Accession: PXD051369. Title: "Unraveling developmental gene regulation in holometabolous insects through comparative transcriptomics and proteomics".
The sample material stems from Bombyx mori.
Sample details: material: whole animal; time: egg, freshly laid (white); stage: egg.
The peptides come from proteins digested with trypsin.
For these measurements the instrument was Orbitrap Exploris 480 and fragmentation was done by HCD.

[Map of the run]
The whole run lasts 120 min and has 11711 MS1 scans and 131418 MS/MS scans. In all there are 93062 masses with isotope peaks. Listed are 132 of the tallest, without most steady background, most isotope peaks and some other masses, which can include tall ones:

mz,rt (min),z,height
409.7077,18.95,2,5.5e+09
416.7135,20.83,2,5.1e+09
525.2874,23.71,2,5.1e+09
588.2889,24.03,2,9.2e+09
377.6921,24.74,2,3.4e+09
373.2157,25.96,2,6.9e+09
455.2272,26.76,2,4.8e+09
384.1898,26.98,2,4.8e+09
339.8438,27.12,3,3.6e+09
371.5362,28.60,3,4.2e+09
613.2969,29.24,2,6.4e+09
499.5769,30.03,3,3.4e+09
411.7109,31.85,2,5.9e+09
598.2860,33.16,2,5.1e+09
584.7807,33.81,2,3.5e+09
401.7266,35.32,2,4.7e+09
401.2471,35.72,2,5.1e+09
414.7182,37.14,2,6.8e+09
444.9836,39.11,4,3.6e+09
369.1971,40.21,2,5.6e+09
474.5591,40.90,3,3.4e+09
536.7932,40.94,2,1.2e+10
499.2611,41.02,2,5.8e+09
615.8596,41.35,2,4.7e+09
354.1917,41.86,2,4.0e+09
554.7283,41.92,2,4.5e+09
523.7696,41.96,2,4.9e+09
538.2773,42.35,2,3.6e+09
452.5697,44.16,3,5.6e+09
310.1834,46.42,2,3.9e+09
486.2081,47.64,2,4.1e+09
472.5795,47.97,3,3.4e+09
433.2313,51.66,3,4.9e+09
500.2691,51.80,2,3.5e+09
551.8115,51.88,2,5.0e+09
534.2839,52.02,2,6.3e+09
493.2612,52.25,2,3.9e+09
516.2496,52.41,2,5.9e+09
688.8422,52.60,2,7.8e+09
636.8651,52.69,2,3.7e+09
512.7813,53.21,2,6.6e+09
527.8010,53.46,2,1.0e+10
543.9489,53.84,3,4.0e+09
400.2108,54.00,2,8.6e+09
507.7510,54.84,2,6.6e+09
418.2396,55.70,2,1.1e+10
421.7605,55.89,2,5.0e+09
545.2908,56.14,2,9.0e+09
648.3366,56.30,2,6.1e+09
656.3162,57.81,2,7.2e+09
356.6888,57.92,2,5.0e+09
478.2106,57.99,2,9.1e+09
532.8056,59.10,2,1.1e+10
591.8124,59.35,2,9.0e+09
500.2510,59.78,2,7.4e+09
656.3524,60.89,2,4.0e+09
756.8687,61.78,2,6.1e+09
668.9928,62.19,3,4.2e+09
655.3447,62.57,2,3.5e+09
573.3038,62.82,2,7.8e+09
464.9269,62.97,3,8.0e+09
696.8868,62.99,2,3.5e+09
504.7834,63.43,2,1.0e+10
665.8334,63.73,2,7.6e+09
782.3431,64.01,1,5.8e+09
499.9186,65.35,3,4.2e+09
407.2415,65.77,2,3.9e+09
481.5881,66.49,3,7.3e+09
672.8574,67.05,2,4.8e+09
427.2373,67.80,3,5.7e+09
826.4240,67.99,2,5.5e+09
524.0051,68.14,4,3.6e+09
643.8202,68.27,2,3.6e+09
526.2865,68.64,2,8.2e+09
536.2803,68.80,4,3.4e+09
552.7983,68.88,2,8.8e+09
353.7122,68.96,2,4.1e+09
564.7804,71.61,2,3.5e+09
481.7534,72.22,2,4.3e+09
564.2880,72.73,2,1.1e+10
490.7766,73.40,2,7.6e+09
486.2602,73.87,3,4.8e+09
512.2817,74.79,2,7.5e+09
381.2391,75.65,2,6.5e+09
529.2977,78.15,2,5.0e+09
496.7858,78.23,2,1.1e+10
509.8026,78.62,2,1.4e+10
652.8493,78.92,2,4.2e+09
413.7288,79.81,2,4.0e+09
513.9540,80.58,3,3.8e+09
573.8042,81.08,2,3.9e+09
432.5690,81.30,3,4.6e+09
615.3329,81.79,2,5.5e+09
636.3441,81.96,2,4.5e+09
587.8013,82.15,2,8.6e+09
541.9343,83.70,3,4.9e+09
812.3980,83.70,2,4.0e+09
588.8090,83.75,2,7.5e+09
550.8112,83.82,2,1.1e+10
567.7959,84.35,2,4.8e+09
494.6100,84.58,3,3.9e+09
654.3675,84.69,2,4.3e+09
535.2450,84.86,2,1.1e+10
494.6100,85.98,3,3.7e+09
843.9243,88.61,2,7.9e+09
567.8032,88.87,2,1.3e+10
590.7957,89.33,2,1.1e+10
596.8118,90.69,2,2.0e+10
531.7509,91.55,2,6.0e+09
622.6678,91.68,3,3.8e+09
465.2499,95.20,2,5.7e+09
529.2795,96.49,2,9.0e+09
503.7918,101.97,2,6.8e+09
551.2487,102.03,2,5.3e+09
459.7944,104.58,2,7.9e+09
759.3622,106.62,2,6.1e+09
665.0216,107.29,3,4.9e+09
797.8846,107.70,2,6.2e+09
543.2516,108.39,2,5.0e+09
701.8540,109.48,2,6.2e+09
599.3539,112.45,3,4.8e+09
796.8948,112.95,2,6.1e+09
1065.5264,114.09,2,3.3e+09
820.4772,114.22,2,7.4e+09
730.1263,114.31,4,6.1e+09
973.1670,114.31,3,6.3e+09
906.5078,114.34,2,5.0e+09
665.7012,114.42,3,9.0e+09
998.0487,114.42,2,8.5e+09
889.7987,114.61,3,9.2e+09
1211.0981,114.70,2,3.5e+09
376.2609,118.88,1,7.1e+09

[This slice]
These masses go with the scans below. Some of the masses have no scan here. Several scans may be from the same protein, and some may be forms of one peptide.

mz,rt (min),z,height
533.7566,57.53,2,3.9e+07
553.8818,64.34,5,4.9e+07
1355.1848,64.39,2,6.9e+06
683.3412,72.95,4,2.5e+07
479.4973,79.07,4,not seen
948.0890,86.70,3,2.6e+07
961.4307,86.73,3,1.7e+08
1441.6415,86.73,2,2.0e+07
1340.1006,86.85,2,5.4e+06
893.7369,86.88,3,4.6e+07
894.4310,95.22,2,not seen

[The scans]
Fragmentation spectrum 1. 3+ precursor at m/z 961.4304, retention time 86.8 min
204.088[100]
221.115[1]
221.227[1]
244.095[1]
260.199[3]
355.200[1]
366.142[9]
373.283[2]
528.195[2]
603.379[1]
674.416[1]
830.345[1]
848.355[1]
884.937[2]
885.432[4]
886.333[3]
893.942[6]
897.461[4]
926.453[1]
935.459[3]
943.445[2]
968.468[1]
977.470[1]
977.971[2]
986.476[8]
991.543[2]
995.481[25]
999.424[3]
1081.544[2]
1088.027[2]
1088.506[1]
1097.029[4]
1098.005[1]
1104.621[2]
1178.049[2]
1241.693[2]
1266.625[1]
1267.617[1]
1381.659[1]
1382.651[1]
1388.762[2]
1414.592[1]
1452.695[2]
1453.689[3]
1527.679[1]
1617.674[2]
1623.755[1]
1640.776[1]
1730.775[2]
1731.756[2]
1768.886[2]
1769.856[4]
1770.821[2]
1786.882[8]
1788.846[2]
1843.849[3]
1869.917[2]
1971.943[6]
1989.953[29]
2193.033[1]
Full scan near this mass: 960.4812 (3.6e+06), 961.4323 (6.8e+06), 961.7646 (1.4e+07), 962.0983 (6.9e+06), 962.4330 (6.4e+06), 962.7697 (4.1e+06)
Peak labels: {"260.199": "y(2) +LK", "373.283": "y(3) +L", "603.379": "y(5) +TE", "674.416": "y(6) +A", "244.095": "b(2) +EN", "886.333": "b(7)", "999.424": "b(8) +L", "1414.592": "b(12)", "1527.679": "b(13) +L", "1640.776": "b(14) +L", "1623.755": "b(14)-NH3", "204.088": "ox HexNAc", "366.142": "ox HexHexNAc", "528.195": "ox Hex2HexNAc", "893.942": "Y0^2", "995.481": "Y1^2", "1097.029": "Y2^2", "1178.049": "Y3^2", "1786.882": "Y0", "1989.953": "Y1", "2193.033": "Y2"}
Sequences that fit: {"ENNEDFHLN[+1095.3966]ATELLK": "90%"}
From: Egg-specific protein (693022, Q17219)

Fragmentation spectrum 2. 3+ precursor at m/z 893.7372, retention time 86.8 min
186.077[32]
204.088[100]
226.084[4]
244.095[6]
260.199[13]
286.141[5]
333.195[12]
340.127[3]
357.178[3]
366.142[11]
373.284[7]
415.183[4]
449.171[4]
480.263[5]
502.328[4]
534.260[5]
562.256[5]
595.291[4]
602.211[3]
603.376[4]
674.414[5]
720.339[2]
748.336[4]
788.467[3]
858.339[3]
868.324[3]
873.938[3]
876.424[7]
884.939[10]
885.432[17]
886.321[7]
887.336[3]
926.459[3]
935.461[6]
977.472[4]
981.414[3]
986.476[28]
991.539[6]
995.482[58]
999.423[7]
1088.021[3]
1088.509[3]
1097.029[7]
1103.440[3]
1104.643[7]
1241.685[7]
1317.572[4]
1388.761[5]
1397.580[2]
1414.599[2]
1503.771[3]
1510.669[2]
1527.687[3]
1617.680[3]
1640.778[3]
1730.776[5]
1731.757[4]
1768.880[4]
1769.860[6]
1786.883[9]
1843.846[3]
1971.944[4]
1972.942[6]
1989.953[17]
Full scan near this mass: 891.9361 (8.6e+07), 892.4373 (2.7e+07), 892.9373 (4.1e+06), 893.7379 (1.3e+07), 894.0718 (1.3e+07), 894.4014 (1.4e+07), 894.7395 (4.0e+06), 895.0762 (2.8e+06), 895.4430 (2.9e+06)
Peak labels: {"260.199": "y(2) +LK", "373.284": "y(3) +L", "502.328": "y(4) +E", "603.376": "y(5) +T", "674.414": "y(6) +A", "788.467": "y(7) +N", "244.095": "b(2) +EN", "602.211": "b(5) +NED", "999.423": "b(8) +FHL", "1414.599": "b(12)", "1527.687": "b(13) +L", "1640.778": "b(14) +L", "226.084": "b(2)-H2O", "340.127": "b(3)-H2O", "868.324": "b(7)-H2O", "981.414": "b(8)-H2O", "1397.580": "b(12)-NH3", "1510.669": "b(13)-NH3", "186.077": "ox HexNAc-H2O", "204.088": "ox HexNAc", "366.142": "ox HexHexNAc", "995.482": "Y1^2", "1097.029": "Y2^2", "1786.883": "Y0", "1989.953": "Y1"}
Sequences that fit: {"ENNEDFHLNATELLK with an N-glycan of about 892 Da, composition not settled": "90%"}
From: Egg-specific protein (693022, Q17219)

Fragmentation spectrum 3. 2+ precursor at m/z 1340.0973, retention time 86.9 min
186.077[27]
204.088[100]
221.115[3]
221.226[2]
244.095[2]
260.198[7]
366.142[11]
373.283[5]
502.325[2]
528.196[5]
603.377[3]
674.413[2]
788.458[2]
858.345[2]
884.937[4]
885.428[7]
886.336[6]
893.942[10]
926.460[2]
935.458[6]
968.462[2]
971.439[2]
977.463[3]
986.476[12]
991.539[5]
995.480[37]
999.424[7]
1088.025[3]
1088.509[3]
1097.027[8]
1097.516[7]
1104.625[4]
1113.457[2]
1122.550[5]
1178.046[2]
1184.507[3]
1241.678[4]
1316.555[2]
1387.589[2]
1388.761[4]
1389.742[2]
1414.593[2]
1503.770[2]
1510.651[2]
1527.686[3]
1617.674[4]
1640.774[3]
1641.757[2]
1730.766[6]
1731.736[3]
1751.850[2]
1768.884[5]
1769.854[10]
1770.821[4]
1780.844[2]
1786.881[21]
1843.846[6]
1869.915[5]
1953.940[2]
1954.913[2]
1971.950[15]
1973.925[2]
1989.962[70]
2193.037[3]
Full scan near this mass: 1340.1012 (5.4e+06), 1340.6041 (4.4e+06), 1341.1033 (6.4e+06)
Peak labels: {"260.198": "y(2) +LK", "373.283": "y(3) +L", "502.325": "y(4) +E", "603.377": "y(5) +T", "674.413": "y(6) +A", "788.458": "y(7) +N", "244.095": "b(2) +EN", "886.336": "b(7)", "999.424": "b(8) +L", "1113.457": "b(9) +N", "1184.507": "b(10) +A", "1414.593": "b(12) +TE", "1527.686": "b(13) +L", "1640.774": "b(14) +L", "1510.651": "b(13)-NH3", "858.345": "a(7)", "186.077": "ox HexNAc-H2O", "204.088": "ox HexNAc", "366.142": "ox HexHexNAc", "528.196": "ox Hex2HexNAc", "893.942": "Y0^2", "995.480": "Y1^2", "1097.027": "Y2^2", "1178.046": "Y3^2", "1786.881": "Y0", "1989.962": "Y1", "2193.037": "Y2"}
Sequences that fit: {"ENNEDFHLN[+892.3172]ATELLK": "90%"}
From: Egg-specific protein (693022, Q17219)

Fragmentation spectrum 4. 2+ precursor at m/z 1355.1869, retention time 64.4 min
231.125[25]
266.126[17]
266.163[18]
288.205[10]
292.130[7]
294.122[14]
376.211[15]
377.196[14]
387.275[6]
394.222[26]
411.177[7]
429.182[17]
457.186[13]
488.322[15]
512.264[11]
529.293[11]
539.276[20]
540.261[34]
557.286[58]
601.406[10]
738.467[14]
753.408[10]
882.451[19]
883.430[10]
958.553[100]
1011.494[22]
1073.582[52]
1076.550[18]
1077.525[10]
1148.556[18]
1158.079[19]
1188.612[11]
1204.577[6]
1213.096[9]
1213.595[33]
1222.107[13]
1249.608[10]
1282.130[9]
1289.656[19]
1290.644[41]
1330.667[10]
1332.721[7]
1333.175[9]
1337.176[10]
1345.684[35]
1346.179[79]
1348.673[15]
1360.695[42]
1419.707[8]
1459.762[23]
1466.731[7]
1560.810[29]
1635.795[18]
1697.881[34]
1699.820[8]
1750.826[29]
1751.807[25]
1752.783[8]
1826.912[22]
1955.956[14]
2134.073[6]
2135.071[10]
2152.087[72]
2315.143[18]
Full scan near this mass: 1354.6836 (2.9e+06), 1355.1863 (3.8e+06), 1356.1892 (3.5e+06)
Peak labels: {"288.205": "y(2) +LR", "387.275": "y(3) +V", "488.322": "y(4) +T", "601.406": "y(5) +L", "738.467": "y(6) +H", "958.553": "y(8) +GY", "1073.582": "y(9) +D", "1188.612": "y(10) +D", "1289.656": "y(11) +T", "1360.695": "y(12) +A", "1459.762": "y(13) +V", "1560.810": "y(14) +T", "1697.881": "y(15) +H", "1826.912": "y(16) +E", "1955.956": "y(17) +E", "2152.087": "y(19) +PV", "1076.550": "y(19)^2", "2315.143": "y(20) +Y", "1158.079": "y(20)^2", "1222.107": "y(21)^2 +Q", "1290.644": "y(22)^2 +H", "266.163": "b(2) +KH", "394.222": "b(3) +Q", "557.286": "b(4) +Y", "753.408": "b(6) +PV", "882.451": "b(7) +E", "1011.494": "b(8) +E", "1148.556": "b(9) +H", "1249.608": "b(10) +T", "1348.673": "b(11) +V", "1419.707": "b(12) +A", "1635.795": "b(14) +TD", "1750.826": "b(15) +D", "2134.073": "y(19)-H2O", "2135.071": "y(19)-NH3", "1213.096": "y(21)-H2O^2", "1213.595": "y(21)-NH3^2", "1282.130": "y(22)-NH3^2", "376.211": "b(3)-H2O", "377.196": "b(3)-NH3", "539.276": "b(4)-H2O", "540.261": "b(4)-NH3", "1330.667": "b(11)-H2O", "529.293": "a(4)", "1345.684": "parent-H2O^2", "1346.179": "parent-NH3^2", "266.126": "int. HQ", "292.130": "int. QY"}
Sequences that fit: {"KHQYPVEEHTVATDDGYHLTVLR at M+1": "99%"}
From: Egg-specific protein (693022, Q17219)

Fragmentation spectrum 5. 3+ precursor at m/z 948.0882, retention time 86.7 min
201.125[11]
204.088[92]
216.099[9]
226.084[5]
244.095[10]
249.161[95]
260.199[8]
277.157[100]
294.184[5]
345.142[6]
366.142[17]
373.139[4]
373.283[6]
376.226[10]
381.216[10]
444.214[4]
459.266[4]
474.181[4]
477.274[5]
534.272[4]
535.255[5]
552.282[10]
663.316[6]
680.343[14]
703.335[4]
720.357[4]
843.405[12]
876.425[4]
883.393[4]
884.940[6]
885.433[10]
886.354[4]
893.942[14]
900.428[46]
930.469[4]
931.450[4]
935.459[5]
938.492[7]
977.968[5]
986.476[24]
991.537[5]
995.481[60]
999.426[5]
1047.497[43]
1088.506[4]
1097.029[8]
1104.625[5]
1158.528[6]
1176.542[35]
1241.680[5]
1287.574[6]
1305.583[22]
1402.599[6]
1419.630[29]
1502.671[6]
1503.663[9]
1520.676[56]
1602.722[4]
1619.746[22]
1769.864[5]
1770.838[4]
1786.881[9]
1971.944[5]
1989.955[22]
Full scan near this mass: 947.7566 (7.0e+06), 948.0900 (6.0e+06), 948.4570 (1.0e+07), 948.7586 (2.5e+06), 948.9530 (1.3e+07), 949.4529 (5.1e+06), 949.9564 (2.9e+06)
Peak labels: {"260.199": "y(2) +LK", "373.283": "y(3) +L", "244.095": "b(2) +EN", "999.426": "b(8)", "226.084": "b(2)-H2O", "216.099": "a(2)", "204.088": "ox HexNAc", "366.142": "ox HexHexNAc", "893.942": "Y0^2", "995.481": "Y1^2", "1097.029": "Y2^2", "1786.881": "Y0", "1989.955": "Y1"}
Sequences that fit: {"ENNEDFHLN[+1054.3700]ATELLK at M+1": "90%"}
From: Egg-specific protein (693022, Q17219)

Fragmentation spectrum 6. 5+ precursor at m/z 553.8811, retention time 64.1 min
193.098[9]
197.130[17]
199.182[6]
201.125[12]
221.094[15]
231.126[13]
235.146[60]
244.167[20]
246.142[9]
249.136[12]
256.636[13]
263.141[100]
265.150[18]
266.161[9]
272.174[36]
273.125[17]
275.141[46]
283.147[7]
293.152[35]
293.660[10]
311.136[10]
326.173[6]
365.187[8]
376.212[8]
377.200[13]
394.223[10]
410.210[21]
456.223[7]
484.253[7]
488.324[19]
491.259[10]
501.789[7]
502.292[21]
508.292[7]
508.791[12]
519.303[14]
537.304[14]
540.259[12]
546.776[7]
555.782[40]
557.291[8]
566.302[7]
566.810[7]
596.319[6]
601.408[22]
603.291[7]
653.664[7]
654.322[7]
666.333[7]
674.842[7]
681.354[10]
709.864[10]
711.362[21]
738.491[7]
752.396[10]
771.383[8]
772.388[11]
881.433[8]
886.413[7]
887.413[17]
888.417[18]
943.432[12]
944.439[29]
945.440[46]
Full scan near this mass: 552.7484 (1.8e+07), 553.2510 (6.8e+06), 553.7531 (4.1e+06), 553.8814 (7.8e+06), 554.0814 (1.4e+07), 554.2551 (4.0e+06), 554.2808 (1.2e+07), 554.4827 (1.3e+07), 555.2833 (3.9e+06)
Peak labels: {"488.324": "y(4)", "601.408": "y(5) +L", "508.292": "y(8)^2 +GYH[+57.0215]", "266.161": "b(2) +KH", "394.223": "b(3) +Q", "557.291": "b(4) +Y", "674.842": "b(11)^2", "603.291": "b(16)^3", "249.136": "b(2)-NH3", "376.212": "b(3)-H2O", "377.200": "b(3)-NH3", "540.259": "b(4)-NH3", "666.333": "b(11)-NH3^2"}
Sequences that fit: {"KHQYPVEEHTVATDDGYH[+57.0215]LTVLR": "30%"}
From: Egg-specific protein (693022, Q17219), if the peptide is right

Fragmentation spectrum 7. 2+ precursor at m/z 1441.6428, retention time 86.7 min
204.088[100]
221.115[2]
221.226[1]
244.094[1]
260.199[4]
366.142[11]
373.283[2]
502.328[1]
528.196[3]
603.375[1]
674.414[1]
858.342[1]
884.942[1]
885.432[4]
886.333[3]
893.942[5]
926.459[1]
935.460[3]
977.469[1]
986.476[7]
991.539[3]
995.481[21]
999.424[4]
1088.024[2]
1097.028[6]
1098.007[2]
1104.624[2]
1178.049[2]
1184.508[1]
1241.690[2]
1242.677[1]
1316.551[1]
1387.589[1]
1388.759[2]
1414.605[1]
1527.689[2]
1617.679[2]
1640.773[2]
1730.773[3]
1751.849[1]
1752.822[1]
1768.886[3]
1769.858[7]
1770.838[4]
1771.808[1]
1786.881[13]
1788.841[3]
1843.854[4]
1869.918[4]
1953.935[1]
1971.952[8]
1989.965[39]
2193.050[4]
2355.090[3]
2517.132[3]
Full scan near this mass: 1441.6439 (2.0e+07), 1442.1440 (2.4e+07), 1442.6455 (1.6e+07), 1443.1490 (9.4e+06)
Peak labels: {"260.199": "y(2) +LK", "373.283": "y(3) +L", "502.328": "y(4) +E", "603.375": "y(5) +T", "674.414": "y(6) +A", "244.094": "b(2) +EN", "886.333": "b(7)", "999.424": "b(8) +L", "1184.508": "b(10) +NA", "1414.605": "b(12) +TE", "1527.689": "b(13) +L", "1640.773": "b(14) +L", "858.342": "a(7)", "204.088": "ox HexNAc", "366.142": "ox HexHexNAc", "528.196": "ox Hex2HexNAc", "893.942": "Y0^2", "995.481": "Y1^2", "1097.028": "Y2^2", "1178.049": "Y3^2", "1786.881": "Y0", "1989.965": "Y1", "2193.050": "Y2", "2355.090": "Y3", "2517.132": "Y4"}
Sequences that fit: {"ENNEDFHLNATELLK with an N-glycan of about 1095 Da, composition not settled": "90%"}
From: Egg-specific protein (693022, Q17219)

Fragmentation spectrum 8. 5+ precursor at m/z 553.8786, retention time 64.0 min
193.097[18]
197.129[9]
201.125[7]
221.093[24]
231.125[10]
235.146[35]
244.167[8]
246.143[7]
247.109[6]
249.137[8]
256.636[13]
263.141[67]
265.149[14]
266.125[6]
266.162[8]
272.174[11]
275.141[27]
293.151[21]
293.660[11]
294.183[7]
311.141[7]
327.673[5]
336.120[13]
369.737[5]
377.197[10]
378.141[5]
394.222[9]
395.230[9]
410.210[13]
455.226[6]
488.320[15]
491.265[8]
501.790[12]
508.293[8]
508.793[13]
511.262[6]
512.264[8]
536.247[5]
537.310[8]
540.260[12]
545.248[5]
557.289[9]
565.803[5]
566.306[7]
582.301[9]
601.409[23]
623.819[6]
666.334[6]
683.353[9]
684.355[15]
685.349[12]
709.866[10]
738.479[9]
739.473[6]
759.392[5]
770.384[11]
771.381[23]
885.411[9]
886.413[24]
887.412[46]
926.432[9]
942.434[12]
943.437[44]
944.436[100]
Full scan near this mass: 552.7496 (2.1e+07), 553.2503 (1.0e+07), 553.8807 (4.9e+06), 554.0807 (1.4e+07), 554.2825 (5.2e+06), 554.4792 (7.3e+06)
Peak labels: {"488.320": "y(4)", "601.409": "y(5) +L", "508.293": "y(8)^2 +GYH[+57.0215]", "565.803": "y(9)^2 +D", "266.162": "b(2) +KH", "394.222": "b(3) +Q", "557.289": "b(4) +Y", "327.673": "b(5)^2 +P", "249.137": "b(2)-NH3", "377.197": "b(3)-NH3", "540.260": "b(4)-NH3", "666.334": "b(11)-NH3^2"}
Sequences that fit: {"KHQYPVEEHTVATDDGYH[+57.0215]LTVLR": "25%"}
From: Egg-specific protein (693022, Q17219), if the peptide is right

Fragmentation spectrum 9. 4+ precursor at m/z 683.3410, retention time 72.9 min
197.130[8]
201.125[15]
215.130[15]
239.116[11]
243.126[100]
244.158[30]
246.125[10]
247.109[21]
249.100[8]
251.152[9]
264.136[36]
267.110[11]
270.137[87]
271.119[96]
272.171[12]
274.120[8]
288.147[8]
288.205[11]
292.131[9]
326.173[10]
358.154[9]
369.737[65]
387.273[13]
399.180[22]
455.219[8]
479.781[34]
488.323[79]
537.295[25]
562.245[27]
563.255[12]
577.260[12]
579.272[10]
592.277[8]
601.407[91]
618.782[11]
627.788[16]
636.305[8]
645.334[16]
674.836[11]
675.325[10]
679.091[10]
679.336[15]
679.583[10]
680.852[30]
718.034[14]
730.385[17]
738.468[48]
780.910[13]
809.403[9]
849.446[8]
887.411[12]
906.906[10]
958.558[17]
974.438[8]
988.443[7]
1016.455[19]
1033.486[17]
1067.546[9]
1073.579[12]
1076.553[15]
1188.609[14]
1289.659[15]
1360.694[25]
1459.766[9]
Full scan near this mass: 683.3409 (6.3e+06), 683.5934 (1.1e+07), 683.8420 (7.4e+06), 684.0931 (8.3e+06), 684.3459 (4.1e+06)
Peak labels: nothing assigned
Sequences that fit: no peptide assigned

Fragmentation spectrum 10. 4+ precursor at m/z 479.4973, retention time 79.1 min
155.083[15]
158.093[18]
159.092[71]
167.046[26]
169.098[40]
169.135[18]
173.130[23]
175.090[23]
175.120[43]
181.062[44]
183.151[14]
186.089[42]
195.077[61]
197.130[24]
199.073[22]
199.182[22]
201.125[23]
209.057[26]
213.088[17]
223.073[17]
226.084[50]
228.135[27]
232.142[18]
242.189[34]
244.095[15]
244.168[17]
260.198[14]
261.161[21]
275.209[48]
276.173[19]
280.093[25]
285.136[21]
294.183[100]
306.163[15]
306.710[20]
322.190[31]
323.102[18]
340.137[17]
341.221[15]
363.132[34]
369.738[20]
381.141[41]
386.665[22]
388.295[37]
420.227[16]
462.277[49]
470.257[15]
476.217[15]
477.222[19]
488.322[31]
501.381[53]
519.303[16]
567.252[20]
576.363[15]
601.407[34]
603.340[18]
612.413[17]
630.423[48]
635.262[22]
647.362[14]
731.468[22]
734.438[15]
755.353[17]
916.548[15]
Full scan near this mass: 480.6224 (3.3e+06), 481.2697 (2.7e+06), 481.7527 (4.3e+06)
Peak labels: {"275.209": "y(2) +KK", "388.295": "y(3) +L", "501.381": "y(4) +L", "630.423": "y(5) +E", "731.468": "y(6) +T", "916.548": "y(8) +NA", "244.095": "b(2) +EN", "612.413": "y(5)-H2O", "306.710": "y(5)-H2O^2", "226.084": "b(2)-H2O"}
Sequences that fit: {"ENNEDFHLNATELLKK": "90%"}
From: Egg-specific protein (693022, Q17219)

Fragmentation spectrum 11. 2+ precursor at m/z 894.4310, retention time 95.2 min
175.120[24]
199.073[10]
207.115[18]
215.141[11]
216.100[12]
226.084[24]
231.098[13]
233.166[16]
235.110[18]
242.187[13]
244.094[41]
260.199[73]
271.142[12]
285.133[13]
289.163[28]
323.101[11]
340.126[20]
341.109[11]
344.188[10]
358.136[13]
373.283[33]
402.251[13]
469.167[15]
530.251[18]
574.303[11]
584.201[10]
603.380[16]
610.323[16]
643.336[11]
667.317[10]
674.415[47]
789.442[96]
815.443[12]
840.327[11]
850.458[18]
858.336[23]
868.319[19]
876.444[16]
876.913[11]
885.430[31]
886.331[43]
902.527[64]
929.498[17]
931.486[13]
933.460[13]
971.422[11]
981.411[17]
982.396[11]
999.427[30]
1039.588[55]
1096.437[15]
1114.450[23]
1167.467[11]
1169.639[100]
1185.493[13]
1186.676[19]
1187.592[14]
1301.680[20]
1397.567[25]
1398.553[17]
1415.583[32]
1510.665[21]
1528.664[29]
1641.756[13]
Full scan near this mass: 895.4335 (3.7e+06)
Peak labels: {"260.199": "y(2) +LK", "373.283": "y(3) +L", "603.380": "y(5) +TE", "674.415": "y(6) +A", "789.442": "y(7) +N[+0.9840]", "902.527": "y(8) +L", "1039.588": "y(9) +H", "1301.680": "y(11) +DF", "244.094": "b(2) +EN", "358.136": "b(3) +N", "886.331": "b(7)", "999.427": "b(8) +L", "1114.450": "b(9) +N[+0.9840]", "1185.493": "b(10) +A", "1415.583": "b(12) +TE", "1528.664": "b(13) +L", "1641.756": "b(14) +L", "242.187": "y(2)-H2O", "1169.639": "y(10)-NH3", "226.084": "b(2)-H2O", "340.126": "b(3)-H2O", "341.109": "b(3)-NH3", "469.167": "b(4)-H2O", "584.201": "b(5)-H2O", "868.319": "b(7)-H2O", "981.411": "b(8)-H2O", "982.396": "b(8)-NH3", "1096.437": "b(9)-H2O", "1167.467": "b(10)-H2O", "1397.567": "b(12)-H2O", "1398.553": "b(12)-NH3", "1510.665": "b(13)-H2O", "216.100": "a(2)", "885.430": "parent-H2O^2", "231.098": "int. TE"}
Sequences that fit: {"ENNEDFHLN[+0.9840]ATELLK": "99%"}
From: Egg-specific protein (693022, Q17219)

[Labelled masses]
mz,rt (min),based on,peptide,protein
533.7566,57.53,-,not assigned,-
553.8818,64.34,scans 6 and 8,KHQYPVEEHTVATDDGYH[+57.0215]LTVLR (only a guess),"Egg-specific protein (Q17219), if the peptide is right"
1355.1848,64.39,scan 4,KHQYPVEEHTVATDDGYHLTVLR at M+1,Egg-specific protein (Q17219)
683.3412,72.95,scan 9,not assigned,-
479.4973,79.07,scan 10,ENNEDFHLNATELLKK,Egg-specific protein (Q17219)
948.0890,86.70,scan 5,ENNEDFHLN[+1054.3700]ATELLK at M+1,Egg-specific protein (Q17219)
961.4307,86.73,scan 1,ENNEDFHLN[+1095.3966]ATELLK,Egg-specific protein (Q17219)
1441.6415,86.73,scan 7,"ENNEDFHLNATELLK, glycosylated (about 1095 Da of glycan, composition uncertain)",Egg-specific protein (Q17219)
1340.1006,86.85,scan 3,ENNEDFHLN[+892.3172]ATELLK,Egg-specific protein (Q17219)
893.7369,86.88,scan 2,"ENNEDFHLNATELLK with an N-glycan of about 892 Da, composition not settled",Egg-specific protein (Q17219)
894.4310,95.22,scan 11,ENNEDFHLN[+0.9840]ATELLK,Egg-specific protein (Q17219)

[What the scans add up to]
- Scans 1, 2, 3, 4, 5, 7, 10 and 11: 3 peptides of Egg-specific protein (693022, Q17219). These scans cover residues 183-220 of its 559 residues. Scans 6 and 8 may belong here too.